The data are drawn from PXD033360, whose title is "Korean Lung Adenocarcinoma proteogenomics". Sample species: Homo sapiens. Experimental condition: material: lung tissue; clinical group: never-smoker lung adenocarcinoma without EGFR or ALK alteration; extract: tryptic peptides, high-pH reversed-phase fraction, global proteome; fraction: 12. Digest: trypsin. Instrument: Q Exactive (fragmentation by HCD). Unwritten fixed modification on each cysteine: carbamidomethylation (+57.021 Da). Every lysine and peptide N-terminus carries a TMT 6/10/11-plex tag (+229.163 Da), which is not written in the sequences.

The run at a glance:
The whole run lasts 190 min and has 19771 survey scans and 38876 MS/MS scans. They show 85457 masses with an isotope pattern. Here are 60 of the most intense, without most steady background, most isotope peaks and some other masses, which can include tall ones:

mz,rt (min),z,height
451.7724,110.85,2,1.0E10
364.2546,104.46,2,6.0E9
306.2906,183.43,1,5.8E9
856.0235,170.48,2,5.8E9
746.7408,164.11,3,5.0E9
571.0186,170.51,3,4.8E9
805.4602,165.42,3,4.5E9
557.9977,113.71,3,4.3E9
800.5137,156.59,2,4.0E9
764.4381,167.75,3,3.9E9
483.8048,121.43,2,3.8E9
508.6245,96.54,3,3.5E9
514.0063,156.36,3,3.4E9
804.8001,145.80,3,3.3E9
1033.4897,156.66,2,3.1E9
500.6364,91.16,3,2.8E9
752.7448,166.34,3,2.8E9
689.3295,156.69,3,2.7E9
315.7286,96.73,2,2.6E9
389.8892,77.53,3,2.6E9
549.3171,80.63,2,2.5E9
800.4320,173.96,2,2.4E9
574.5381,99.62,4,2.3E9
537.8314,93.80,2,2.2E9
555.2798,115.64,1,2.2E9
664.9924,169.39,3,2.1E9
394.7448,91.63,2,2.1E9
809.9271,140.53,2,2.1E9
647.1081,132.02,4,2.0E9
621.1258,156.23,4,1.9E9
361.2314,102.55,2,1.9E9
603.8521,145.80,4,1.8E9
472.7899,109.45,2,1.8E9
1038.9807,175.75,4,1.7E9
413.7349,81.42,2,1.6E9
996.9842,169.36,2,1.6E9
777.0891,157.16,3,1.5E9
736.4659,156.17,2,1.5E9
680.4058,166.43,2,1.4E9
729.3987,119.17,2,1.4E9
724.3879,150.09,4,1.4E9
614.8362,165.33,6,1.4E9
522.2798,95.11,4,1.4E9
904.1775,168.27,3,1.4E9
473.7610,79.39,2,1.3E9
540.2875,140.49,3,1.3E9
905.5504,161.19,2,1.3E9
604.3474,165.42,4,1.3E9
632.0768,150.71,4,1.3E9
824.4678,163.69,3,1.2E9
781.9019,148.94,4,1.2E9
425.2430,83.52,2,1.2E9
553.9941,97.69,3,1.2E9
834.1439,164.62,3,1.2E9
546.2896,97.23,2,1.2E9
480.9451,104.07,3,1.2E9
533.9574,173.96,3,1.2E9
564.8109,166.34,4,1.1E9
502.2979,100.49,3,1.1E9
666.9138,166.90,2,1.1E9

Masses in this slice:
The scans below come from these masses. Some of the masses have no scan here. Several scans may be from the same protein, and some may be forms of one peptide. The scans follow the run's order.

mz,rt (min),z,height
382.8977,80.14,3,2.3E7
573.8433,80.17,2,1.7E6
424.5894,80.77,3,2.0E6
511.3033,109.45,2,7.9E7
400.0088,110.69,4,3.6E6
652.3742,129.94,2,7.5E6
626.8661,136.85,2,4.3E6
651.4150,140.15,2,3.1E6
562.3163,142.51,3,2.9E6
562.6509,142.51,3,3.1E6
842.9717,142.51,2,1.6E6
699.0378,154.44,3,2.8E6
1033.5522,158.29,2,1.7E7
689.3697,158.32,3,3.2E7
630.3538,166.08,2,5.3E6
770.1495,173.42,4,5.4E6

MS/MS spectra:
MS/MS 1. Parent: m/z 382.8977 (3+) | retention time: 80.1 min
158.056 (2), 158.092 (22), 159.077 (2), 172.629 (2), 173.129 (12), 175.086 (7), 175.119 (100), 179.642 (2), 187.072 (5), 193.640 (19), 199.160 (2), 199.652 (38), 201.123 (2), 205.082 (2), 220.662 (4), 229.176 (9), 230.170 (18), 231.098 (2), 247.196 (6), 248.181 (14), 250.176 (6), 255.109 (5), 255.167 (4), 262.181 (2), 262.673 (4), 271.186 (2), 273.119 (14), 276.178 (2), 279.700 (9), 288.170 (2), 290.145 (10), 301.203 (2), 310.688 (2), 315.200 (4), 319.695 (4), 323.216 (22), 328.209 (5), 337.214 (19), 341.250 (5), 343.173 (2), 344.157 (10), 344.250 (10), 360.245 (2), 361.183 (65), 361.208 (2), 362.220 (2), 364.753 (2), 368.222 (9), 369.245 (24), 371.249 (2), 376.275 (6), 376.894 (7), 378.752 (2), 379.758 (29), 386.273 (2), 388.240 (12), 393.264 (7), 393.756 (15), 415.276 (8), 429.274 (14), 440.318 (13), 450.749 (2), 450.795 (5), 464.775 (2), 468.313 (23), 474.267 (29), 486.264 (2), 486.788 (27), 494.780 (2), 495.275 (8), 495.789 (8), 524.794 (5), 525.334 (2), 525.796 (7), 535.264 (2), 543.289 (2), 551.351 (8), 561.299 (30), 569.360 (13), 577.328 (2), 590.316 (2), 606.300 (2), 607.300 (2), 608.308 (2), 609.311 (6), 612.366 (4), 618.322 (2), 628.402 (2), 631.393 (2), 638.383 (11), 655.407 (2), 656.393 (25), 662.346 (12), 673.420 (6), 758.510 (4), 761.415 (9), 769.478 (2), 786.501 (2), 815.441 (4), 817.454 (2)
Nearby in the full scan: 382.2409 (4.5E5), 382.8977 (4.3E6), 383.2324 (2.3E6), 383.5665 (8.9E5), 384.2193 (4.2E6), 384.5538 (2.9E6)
Fragment annotation: [(175.12, "y1"), (290.15, "y2"), (361.18, "y3"), (474.27, "y4"), (561.30, "y5"), (662.35, "y6"), (761.42, "y7"), (386.27, "b1"), (193.64, "b1++"), (673.42, "b4"), (337.21, "b4++"), (786.50, "b5"), (393.76, "b5++"), (429.27, "b6++"), (486.79, "b7++"), (158.09, "y1-NH3"), (273.12, "y2-NH3"), (343.17, "y3-H2O"), (344.16, "y3-NH3"), (543.29, "y5-H2O"), (468.31, "b2-NH3"), (569.36, "b3-NH3"), (655.41, "b4-H2O"), (656.39, "b4-NH3"), (328.21, "b4-H2O++"), (769.48, "b5-NH3"), (758.51, "a5"), (376.89, "prec-H2O+++"), (159.08, "int. AD-CO"), (173.13, "int. VT-CO"), (187.07, "int. AD"), (201.12, "int. VT"), (230.17, "cleaved tag")]
What it could be: {"RVTSIADR": "confident"}
Source protein: Ribose-phosphate pyrophosphokinase 1 (PRPS1, P60891) (or a close relative)

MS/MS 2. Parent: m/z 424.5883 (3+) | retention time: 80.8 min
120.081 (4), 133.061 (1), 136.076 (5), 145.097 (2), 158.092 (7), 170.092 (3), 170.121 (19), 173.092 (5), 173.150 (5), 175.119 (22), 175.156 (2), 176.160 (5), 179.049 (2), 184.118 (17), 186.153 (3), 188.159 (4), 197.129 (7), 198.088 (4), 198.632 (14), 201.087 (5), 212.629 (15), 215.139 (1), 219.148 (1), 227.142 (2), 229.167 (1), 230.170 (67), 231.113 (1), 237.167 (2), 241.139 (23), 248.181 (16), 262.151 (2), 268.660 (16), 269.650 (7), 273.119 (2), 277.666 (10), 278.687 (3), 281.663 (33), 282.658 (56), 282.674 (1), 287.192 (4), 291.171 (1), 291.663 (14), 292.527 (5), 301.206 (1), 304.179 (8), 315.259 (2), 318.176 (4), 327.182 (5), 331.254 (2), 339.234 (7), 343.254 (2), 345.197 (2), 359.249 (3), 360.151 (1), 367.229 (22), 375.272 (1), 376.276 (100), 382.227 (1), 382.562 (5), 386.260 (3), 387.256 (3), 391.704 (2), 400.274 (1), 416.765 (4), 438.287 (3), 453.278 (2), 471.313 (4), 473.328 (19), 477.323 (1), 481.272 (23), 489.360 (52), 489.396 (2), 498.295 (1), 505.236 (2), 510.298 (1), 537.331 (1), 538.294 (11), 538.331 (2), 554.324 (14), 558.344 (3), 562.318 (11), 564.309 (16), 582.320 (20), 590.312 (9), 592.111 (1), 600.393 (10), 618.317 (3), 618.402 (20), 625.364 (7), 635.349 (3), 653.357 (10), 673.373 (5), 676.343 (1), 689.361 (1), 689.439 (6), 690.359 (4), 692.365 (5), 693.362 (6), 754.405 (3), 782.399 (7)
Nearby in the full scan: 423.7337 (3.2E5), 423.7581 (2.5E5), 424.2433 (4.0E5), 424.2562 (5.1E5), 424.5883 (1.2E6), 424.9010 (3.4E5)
Fragment annotation: [(376.28, "y1"), (489.36, "y2"), (618.40, "y3"), (689.44, "y4"), (367.23, "b1"), (184.12, "b1++"), (212.63, "b2++"), (481.27, "b3"), (241.14, "b3++"), (582.32, "b4"), (291.66, "b4++"), (653.36, "b5"), (327.18, "b5++"), (782.40, "b6"), (391.70, "b6++"), (359.25, "y1-NH3"), (600.39, "y3-H2O"), (564.31, "b4-H2O"), (282.66, "b4-H2O++"), (635.35, "b5-H2O"), (318.18, "b5-H2O++"), (339.23, "a1"), (453.28, "a3"), (554.32, "a4"), (625.36, "a5"), (754.41, "a6"), (145.10, "int. TA-CO"), (173.09, "int. TA"), (201.09, "int. AE"), (230.17, "cleaved tag")]
What it could be: {"HGGTAELK with an M+1 precursor": "leaning"}

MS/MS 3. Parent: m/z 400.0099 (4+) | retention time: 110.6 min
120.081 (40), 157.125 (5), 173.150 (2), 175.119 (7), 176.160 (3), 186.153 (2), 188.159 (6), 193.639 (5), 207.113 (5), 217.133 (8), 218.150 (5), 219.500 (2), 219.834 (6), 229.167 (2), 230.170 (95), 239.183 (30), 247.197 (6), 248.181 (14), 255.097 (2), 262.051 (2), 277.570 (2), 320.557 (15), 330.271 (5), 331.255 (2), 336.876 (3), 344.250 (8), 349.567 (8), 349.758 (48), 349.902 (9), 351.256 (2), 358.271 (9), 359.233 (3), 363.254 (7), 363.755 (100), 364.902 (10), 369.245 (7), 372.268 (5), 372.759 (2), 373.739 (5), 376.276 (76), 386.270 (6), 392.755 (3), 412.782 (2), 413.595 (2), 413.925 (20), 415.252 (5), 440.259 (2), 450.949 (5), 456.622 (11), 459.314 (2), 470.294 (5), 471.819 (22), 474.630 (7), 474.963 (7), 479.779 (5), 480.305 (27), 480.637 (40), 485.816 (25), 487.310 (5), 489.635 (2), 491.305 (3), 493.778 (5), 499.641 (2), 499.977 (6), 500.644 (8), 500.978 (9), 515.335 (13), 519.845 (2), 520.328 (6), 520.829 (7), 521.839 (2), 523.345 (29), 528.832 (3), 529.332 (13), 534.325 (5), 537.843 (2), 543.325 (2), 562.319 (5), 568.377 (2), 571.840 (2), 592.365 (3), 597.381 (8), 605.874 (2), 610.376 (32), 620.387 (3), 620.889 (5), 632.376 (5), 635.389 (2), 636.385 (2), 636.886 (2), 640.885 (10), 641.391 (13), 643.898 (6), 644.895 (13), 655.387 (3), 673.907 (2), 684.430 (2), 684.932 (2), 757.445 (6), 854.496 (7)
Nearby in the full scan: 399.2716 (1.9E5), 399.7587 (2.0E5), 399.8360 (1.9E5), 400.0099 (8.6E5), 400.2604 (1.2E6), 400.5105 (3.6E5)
Fragment annotation: [(376.28, "y1"), (523.35, "y2"), (610.38, "y3"), (757.45, "y4"), (854.50, "y5"), (386.27, "b1"), (193.64, "b1++"), (372.27, "b2++"), (537.84, "b5++"), (592.37, "y3-H2O"), (597.38, "y6-H2O++"), (363.76, "b2-NH3++"), (485.82, "b4-NH3++"), (529.33, "b5-NH3++"), (120.08, "imm(F)"), (230.17, "cleaved tag")]
What it could be: {"RKPFSFK": "confident"}
Source protein: Protein-arginine deiminase type-3 (PADI3, Q9ULW8) (or a close relative)

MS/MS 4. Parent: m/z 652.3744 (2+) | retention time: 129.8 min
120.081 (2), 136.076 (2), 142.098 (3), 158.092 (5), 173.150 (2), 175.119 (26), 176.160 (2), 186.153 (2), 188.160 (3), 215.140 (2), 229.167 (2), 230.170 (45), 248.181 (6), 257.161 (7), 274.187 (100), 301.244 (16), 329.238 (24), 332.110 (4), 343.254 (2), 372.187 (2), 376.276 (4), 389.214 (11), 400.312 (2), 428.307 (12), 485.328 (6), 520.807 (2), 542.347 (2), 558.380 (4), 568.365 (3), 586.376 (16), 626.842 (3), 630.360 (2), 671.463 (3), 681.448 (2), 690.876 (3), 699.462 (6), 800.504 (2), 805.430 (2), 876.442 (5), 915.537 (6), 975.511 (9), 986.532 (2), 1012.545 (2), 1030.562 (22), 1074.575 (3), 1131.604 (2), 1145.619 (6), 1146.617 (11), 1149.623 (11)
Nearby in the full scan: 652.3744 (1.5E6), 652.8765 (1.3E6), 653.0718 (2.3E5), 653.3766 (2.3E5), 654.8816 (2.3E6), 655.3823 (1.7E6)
Fragment annotation: [(175.12, "y1"), (274.19, "y2"), (389.21, "y3"), (876.44, "y8"), (975.51, "y9"), (329.24, "b1"), (428.31, "b2"), (485.33, "b3"), (586.38, "b4"), (699.46, "b5"), (800.50, "b6"), (915.54, "b7"), (1030.56, "b8"), (158.09, "y1-NH3"), (257.16, "y2-NH3"), (372.19, "y3-NH3"), (568.37, "b4-H2O"), (681.45, "b5-H2O"), (1012.55, "b8-H2O"), (301.24, "a1"), (400.31, "a2"), (558.38, "a4"), (671.46, "a5"), (215.14, "int. TI"), (332.11, "int. TDD"), (230.17, "cleaved tag")]
What it could be: {"VVGTITDDVR": "confident"}
Source protein: Large ribosomal subunit protein eL18 (RPL18, Q07020)

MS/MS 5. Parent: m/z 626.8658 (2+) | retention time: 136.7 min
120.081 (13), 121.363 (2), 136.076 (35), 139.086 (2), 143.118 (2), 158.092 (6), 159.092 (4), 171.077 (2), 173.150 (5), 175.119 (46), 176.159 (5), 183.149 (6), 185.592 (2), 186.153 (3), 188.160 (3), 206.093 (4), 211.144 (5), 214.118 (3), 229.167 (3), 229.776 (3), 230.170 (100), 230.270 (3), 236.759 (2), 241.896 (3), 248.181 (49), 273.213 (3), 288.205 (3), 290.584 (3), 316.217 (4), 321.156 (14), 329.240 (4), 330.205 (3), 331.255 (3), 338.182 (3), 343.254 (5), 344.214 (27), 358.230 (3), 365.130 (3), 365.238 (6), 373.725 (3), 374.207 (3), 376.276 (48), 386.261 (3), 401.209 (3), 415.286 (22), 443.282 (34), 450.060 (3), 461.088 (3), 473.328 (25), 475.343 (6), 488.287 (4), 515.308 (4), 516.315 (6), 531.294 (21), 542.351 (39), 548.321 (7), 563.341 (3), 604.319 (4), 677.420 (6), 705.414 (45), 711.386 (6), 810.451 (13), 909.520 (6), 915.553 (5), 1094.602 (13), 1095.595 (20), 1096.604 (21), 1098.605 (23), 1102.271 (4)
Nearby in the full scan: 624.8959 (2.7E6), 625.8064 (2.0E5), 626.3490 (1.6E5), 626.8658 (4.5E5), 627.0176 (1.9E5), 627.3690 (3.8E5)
Fragment annotation: [(175.12, "y1"), (338.18, "y2"), (548.32, "y4"), (711.39, "y5"), (810.45, "y6"), (909.52, "y7"), (344.21, "b1"), (443.28, "b2"), (542.35, "b3"), (705.41, "b4"), (915.55, "b6"), (158.09, "y1-NH3"), (321.16, "y2-NH3"), (531.29, "y4-NH3"), (316.22, "a1"), (415.29, "a2"), (677.42, "a4"), (183.15, "int. PL-CO"), (211.14, "int. PL"), (374.21, "int. YPL"), (136.08, "imm(Y)"), (230.17, "cleaved tag")]
What it could be: {"NVVYPLYR": "confident"}
Source protein: Large ribosomal subunit protein uL23m (MRPL23, Q16540)

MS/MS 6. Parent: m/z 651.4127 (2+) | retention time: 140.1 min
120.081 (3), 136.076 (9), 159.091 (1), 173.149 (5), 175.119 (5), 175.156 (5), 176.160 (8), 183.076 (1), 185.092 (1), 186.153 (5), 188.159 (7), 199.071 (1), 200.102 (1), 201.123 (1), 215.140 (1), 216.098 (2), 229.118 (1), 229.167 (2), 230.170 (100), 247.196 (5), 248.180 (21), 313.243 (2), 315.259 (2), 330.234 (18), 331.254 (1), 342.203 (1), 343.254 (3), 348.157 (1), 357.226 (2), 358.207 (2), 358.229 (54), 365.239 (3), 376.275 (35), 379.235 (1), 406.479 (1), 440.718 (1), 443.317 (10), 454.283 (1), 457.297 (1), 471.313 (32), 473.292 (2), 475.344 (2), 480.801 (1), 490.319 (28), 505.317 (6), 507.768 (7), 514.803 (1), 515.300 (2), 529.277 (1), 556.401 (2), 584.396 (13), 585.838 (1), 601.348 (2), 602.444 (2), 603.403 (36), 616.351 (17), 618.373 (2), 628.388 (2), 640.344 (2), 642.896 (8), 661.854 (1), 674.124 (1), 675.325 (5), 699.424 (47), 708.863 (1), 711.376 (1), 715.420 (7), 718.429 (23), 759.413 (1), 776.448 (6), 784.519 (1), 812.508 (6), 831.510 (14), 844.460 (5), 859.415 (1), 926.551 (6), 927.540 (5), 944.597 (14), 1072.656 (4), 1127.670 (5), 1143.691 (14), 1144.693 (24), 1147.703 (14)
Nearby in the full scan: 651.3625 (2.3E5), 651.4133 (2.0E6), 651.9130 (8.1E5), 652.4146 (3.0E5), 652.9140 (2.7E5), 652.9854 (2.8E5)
Fragment annotation: [(376.28, "y1"), (490.32, "y2"), (603.40, "y3"), (718.43, "y4"), (831.51, "y5"), (944.60, "y6"), (358.23, "b1"), (471.31, "b2"), (584.40, "b3"), (699.42, "b4"), (812.51, "b5"), (926.55, "b6"), (473.29, "y2-NH3"), (454.28, "b2-NH3"), (330.23, "a1"), (443.32, "a2"), (556.40, "a3"), (642.90, "prec-NH3++"), (201.12, "int. ID-CO"), (229.12, "int. ID"), (342.20, "int. LID"), (230.17, "cleaved tag")]
What it could be: {"QLIDINK": "confident"}
Source protein: Protein diaphanous homolog 2 (DIAPH2, O60879)

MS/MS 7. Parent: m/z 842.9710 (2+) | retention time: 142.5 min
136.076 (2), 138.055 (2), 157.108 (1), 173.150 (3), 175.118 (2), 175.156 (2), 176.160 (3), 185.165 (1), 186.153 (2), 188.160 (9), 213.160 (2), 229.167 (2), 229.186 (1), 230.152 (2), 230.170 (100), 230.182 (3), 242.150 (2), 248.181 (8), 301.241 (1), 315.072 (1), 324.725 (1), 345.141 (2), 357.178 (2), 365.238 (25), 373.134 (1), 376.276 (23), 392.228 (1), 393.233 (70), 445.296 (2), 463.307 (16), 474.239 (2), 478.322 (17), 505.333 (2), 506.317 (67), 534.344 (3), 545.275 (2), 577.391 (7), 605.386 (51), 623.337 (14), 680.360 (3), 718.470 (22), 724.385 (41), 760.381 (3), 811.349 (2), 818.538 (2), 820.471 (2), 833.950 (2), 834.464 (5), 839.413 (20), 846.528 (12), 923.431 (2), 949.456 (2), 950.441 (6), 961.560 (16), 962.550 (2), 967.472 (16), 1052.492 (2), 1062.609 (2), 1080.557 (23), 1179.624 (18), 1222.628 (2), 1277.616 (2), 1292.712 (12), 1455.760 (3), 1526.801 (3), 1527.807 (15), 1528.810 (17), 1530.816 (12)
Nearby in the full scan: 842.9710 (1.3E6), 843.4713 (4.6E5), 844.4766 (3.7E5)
Fragment annotation: [(376.28, "y1"), (463.31, "y2"), (623.34, "y3"), (724.39, "y4"), (839.41, "y5"), (967.47, "y6"), (1080.56, "y7"), (1179.62, "y8"), (1292.71, "y9"), (393.23, "b1"), (506.32, "b2"), (605.39, "b3"), (718.47, "b4"), (846.53, "b5"), (961.56, "b6"), (1062.61, "b7"), (1222.63, "b8"), (445.30, "y2-H2O"), (949.46, "y6-H2O"), (950.44, "y6-NH3"), (365.24, "a1"), (478.32, "a2"), (577.39, "a3"), (818.54, "a5"), (834.46, "prec-NH3++"), (185.17, "int. IV-CO"), (213.16, "int. IV"), (242.15, "int. LQ"), (345.14, "int. QDT"), (357.18, "int. LQD"), (136.08, "imm(Y)"), (230.17, "cleaved tag")]
What it could be: {"YIVLQDTCSK": "confident"}
Source protein: Collagen alpha-2(V) chain (COL5A2, P05997)

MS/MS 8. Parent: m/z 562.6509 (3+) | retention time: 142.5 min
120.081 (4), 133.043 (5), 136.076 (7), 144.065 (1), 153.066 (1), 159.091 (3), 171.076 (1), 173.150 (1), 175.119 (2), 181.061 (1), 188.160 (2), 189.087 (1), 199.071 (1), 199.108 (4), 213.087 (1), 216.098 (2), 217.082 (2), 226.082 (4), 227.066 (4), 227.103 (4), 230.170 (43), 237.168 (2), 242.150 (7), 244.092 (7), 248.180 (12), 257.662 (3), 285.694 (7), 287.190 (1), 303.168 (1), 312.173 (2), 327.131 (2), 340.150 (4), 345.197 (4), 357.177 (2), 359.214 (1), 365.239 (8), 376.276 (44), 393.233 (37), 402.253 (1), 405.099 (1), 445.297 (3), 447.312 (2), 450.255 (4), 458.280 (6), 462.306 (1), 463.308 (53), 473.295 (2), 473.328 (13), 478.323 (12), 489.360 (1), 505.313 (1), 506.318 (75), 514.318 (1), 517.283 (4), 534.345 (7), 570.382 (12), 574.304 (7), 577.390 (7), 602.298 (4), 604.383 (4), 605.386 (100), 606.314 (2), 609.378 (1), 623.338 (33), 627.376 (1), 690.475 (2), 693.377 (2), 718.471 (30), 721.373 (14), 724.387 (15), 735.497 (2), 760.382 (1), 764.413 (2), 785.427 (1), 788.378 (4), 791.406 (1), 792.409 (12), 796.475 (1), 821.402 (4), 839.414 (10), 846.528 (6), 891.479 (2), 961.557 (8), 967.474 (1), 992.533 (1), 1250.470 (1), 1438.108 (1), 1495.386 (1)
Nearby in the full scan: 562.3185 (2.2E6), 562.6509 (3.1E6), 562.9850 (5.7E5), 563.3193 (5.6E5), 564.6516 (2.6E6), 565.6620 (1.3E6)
Fragment annotation: [(376.28, "y1"), (463.31, "y2"), (623.34, "y3"), (312.17, "y3++"), (724.39, "y4"), (839.41, "y5"), (967.47, "y6"), (393.23, "b1"), (506.32, "b2"), (605.39, "b3"), (718.47, "b4"), (846.53, "b5"), (961.56, "b6"), (445.30, "y2-H2O"), (606.31, "y3-NH3"), (303.17, "y3-H2O++"), (821.40, "y5-H2O"), (365.24, "a1"), (478.32, "a2"), (577.39, "a3"), (690.48, "a4"), (189.09, "int. DT-CO"), (199.07, "int. DT-H2O"), (216.10, "int. QD-CO"), (217.08, "int. DT"), (242.15, "int. LQ"), (244.09, "int. QD"), (357.18, "int. LQD"), (133.04, "imm(C(cam))"), (136.08, "imm(Y)"), (230.17, "cleaved tag")]
What it could be: {"YIVLQDTCSK with an M+1 precursor": "confident"}
Source protein: Collagen alpha-2(V) chain (COL5A2, P05997)

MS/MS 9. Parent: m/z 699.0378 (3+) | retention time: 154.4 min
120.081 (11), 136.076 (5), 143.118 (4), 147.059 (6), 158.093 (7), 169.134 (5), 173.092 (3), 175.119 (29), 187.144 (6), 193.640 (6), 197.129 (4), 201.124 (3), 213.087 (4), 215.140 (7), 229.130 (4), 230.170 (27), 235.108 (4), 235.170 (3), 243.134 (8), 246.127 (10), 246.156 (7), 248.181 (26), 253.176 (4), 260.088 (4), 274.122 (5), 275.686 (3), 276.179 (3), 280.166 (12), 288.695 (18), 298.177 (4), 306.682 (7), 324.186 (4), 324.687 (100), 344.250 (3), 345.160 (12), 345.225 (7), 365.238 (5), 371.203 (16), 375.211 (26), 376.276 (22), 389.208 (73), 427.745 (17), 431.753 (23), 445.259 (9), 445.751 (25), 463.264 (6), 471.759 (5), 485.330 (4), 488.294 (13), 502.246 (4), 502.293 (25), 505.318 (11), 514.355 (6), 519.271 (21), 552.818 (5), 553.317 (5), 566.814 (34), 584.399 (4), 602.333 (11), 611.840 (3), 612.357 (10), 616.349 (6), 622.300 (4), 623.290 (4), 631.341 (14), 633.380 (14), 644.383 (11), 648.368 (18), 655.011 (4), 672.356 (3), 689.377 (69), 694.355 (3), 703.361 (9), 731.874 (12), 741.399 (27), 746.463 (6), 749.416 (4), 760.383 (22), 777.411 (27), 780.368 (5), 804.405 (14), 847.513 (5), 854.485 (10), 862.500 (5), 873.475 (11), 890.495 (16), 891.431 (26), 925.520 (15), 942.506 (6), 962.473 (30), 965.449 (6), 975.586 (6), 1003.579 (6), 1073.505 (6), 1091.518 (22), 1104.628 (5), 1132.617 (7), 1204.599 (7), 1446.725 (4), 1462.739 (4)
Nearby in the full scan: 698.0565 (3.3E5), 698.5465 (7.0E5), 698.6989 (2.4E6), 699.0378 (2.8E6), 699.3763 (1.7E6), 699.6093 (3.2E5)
Fragment annotation: [(175.12, "y1"), (246.16, "y2"), (345.23, "y3"), (193.64, "b1++"), (648.37, "b3"), (324.69, "b3++"), (777.41, "b4"), (389.21, "b4++"), (890.50, "b5"), (445.75, "b5++"), (1003.58, "b6"), (502.29, "b6++"), (1132.62, "b7"), (566.81, "b7++"), (616.35, "b8++"), (158.09, "y1-NH3"), (229.13, "y2-NH3"), (631.34, "b3-NH3"), (760.38, "b4-NH3"), (873.48, "b5-NH3"), (749.42, "a4"), (862.50, "a5"), (975.59, "a6"), (1104.63, "a7"), (260.09, "int. SDG"), (120.08, "imm(F)"), (230.17, "cleaved tag")]
What it could be: {"RFDEILEVSDGIM[Oxidation]VAR": "confident"}
Source protein: Pyruvate kinase PKLR (PKLR, P30613)

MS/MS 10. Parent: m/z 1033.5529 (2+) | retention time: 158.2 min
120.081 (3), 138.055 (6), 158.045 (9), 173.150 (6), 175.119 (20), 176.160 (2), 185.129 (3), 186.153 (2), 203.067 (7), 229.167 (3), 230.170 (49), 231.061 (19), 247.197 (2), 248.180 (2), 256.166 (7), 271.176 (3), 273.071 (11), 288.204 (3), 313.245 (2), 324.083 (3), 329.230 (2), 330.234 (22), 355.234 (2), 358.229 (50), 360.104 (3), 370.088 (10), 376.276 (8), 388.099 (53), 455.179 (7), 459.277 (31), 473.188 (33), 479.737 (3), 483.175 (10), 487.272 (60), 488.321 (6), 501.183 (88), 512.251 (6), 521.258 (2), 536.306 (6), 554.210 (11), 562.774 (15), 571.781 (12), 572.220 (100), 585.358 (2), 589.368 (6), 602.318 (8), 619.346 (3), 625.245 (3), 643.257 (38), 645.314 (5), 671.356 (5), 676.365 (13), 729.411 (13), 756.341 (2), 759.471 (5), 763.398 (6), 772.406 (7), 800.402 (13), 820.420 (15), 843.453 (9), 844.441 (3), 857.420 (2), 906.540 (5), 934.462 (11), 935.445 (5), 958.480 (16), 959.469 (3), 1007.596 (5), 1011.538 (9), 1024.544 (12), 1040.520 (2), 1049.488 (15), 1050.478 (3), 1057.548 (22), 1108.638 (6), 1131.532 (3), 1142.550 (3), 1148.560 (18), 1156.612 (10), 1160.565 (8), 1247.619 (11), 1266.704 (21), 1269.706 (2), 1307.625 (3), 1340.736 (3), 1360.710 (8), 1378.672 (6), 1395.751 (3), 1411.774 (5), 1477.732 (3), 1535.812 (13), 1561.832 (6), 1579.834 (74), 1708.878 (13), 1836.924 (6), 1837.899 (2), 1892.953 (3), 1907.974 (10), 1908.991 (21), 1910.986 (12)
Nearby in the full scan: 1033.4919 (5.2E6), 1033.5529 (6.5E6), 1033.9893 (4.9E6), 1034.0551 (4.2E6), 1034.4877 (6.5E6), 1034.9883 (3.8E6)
Fragment annotation: [(175.12, "y1"), (288.20, "y2"), (488.32, "y4"), (589.37, "y5"), (759.47, "y7"), (906.54, "y8"), (1007.60, "y9"), (1108.64, "y10"), (1266.70, "y12"), (1395.75, "y13"), (1579.83, "y15"), (1708.88, "y16"), (358.23, "b1"), (487.27, "b2"), (671.36, "b4"), (800.40, "b5"), (857.42, "b6"), (1160.57, "b9"), (1307.63, "b10"), (1378.67, "b11"), (1477.73, "b12"), (271.18, "y2-NH3"), (1561.83, "y15-H2O"), (1142.55, "b9-H2O"), (330.23, "a1"), (459.28, "a2"), (772.41, "a5"), (1024.54, "prec-H2O++"), (120.08, "imm(F)"), (230.17, "cleaved tag")]
What it could be: {"QEPSQ[Deamidated]GTTTFAVTSILR": "confident"}
Source protein: Immunoglobulin heavy constant alpha 1 (IGHA1, P01876)

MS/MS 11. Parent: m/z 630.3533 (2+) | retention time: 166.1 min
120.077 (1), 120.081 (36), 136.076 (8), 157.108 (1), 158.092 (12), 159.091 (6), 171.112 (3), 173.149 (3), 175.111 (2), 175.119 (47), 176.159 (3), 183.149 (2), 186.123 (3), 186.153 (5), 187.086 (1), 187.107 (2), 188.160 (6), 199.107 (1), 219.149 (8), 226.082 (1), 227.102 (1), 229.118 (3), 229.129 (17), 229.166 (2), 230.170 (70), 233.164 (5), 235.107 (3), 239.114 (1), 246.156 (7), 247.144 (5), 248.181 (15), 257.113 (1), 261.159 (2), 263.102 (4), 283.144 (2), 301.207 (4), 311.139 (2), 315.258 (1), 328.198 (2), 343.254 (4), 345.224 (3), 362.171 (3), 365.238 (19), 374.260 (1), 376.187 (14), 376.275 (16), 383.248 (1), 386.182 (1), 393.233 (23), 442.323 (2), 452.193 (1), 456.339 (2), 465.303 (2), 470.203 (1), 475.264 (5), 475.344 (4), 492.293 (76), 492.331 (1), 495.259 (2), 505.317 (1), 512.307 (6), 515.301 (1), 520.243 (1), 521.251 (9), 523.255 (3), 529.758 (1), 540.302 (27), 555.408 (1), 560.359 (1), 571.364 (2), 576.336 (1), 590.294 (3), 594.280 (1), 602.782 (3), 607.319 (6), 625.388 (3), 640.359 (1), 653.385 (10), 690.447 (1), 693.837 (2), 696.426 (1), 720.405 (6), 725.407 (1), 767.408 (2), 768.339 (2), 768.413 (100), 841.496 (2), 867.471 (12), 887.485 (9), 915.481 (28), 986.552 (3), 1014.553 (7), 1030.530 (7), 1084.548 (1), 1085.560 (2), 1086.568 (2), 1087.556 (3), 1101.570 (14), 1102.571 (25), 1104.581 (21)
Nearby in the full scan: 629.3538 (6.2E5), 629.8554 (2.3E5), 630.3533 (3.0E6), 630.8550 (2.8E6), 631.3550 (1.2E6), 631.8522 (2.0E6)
Fragment annotation: [(175.12, "y1"), (246.16, "y2"), (345.22, "y3"), (492.29, "y4"), (607.32, "y5"), (720.41, "y6"), (867.47, "y7"), (393.23, "b1"), (540.30, "b2"), (653.39, "b3"), (768.41, "b4"), (915.48, "b5"), (1014.55, "b6"), (157.11, "y1-H2O"), (158.09, "y1-NH3"), (229.13, "y2-NH3"), (328.20, "y3-NH3"), (475.26, "y4-NH3"), (590.29, "y5-NH3"), (365.24, "a1"), (512.31, "a2"), (625.39, "a3"), (887.49, "a5"), (986.55, "a6"), (171.11, "int. VA"), (219.15, "int. FV-CO"), (229.12, "int. ID"), (233.16, "int. FI-CO"), (235.11, "int. DF-CO"), (247.14, "int. FV"), (261.16, "int. FI"), (263.10, "int. DF"), (362.17, "int. DFV"), (376.19, "int. FID"), (523.26, "int. FIDF"), (120.08, "imm(F)"), (136.08, "imm(Y)"), (230.17, "cleaved tag")]
What it could be: {"YFIDFVAR": "confident"}
Source protein: Kininogen-1 (KNG1, P01042)

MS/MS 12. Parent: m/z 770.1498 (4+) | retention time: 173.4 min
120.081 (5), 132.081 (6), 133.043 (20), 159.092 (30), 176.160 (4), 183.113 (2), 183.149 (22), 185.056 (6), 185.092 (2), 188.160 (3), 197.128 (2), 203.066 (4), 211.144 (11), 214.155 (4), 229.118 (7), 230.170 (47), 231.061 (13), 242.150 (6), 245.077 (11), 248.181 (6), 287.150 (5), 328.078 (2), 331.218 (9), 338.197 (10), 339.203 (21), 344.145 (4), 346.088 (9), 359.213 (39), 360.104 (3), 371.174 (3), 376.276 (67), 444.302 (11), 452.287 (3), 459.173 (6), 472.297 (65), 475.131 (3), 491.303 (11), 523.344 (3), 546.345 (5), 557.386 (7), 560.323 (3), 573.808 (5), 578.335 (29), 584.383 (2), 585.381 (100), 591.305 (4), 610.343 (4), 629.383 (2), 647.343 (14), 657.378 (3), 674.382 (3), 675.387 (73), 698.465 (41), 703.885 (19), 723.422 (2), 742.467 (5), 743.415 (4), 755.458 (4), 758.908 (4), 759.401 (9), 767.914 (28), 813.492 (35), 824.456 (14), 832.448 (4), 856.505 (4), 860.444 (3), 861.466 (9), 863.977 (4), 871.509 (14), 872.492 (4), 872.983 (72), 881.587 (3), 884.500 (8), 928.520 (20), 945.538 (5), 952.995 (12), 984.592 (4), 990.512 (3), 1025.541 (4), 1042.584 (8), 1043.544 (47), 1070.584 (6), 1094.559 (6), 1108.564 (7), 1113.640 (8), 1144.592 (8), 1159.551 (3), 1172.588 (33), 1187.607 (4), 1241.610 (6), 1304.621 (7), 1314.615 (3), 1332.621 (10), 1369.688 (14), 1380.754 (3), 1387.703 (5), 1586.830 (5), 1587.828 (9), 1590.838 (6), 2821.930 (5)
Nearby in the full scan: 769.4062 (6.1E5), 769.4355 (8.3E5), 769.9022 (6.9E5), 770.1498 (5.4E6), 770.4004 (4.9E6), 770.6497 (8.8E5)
Fragment annotation: [(376.28, "y1"), (491.30, "y2"), (578.34, "y3"), (675.39, "y4"), (338.20, "y4++"), (861.47, "y5"), (990.51, "y6"), (573.81, "y7++"), (647.34, "y8++"), (703.89, "y9++"), (767.91, "y10++"), (824.46, "y11++"), (872.98, "y12++"), (953.00, "y13++"), (359.21, "b1"), (472.30, "b2"), (585.38, "b3"), (698.47, "b4"), (813.49, "b5"), (928.52, "b6"), (1043.54, "b7"), (1172.59, "b8"), (1332.62, "b9"), (1108.56, "b16++"), (560.32, "y3-H2O"), (657.38, "y4-H2O"), (758.91, "y10-H2O++"), (759.40, "y10-NH3++"), (863.98, "y12-H2O++"), (1025.54, "b7-H2O"), (1314.62, "b9-H2O"), (1241.61, "b18-NH3++"), (331.22, "a1"), (444.30, "a2"), (557.39, "a3"), (1144.59, "a8"), (1304.62, "a9"), (183.15, "int. PL-CO"), (185.06, "int. SD-H2O"), (185.09, "int. PS"), (203.07, "int. SD"), (211.14, "int. PL"), (214.16, "int. LQ-CO"), (229.12, "int. LD"), (231.06, "int. DD"), (242.15, "int. LQ"), (245.08, "int. DE"), (339.20, "int. PLQ"), (344.15, "int. LDD"), (346.09, "int. DDD"), (360.10, "int. DDE"), (371.17, "int. CPL"), (452.29, "int. PLQI"), (459.17, "int. LDDD"), (475.13, "int. DDDE"), (755.46, "int. PLQIFR"), (120.08, "imm(F)"), (133.04, "imm(C(cam))"), (159.09, "imm(W)"), (230.17, "cleaved tag")]
What it could be: {"EIILDDDECPLQIFREWPSDK with an M+1 precursor": "confident"}
Source protein: Afadin (AFDN, P55196)

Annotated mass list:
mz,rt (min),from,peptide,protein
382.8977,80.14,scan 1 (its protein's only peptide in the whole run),RVTSIADR,PRPS1 (or a close relative) (rests on one peptide)
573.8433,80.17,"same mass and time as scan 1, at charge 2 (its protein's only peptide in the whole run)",RVTSIADR,PRPS1 (or a close relative) (rests on one peptide)
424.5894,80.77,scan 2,HGGTAELK with an M+1 precursor (uncertain),-
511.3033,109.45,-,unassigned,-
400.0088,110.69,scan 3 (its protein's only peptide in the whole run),RKPFSFK,PADI3 (or a close relative) (rests on one peptide)
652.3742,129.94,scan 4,VVGTITDDVR,RPL18
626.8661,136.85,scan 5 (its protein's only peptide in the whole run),NVVYPLYR,MRPL23 (rests on one peptide)
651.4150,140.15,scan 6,QLIDINK,DIAPH2
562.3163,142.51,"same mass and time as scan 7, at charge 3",YIVLQDTCSK,COL5A2
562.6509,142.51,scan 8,YIVLQDTCSK with an M+1 precursor,COL5A2
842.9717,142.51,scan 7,YIVLQDTCSK,COL5A2
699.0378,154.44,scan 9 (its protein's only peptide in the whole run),RFDEILEVSDGIM[Oxidation]VAR,PKLR (rests on one peptide)
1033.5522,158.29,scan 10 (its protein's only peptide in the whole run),QEPSQ[Deamidated]GTTTFAVTSILR,IGHA1 (rests on one peptide)
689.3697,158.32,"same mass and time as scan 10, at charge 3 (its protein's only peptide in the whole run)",QEPSQ[Deamidated]GTTTFAVTSILR,IGHA1 (rests on one peptide)
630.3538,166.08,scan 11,YFIDFVAR,KNG1
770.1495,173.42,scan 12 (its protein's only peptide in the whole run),EIILDDDECPLQIFREWPSDK with an M+1 precursor,AFDN (rests on one peptide)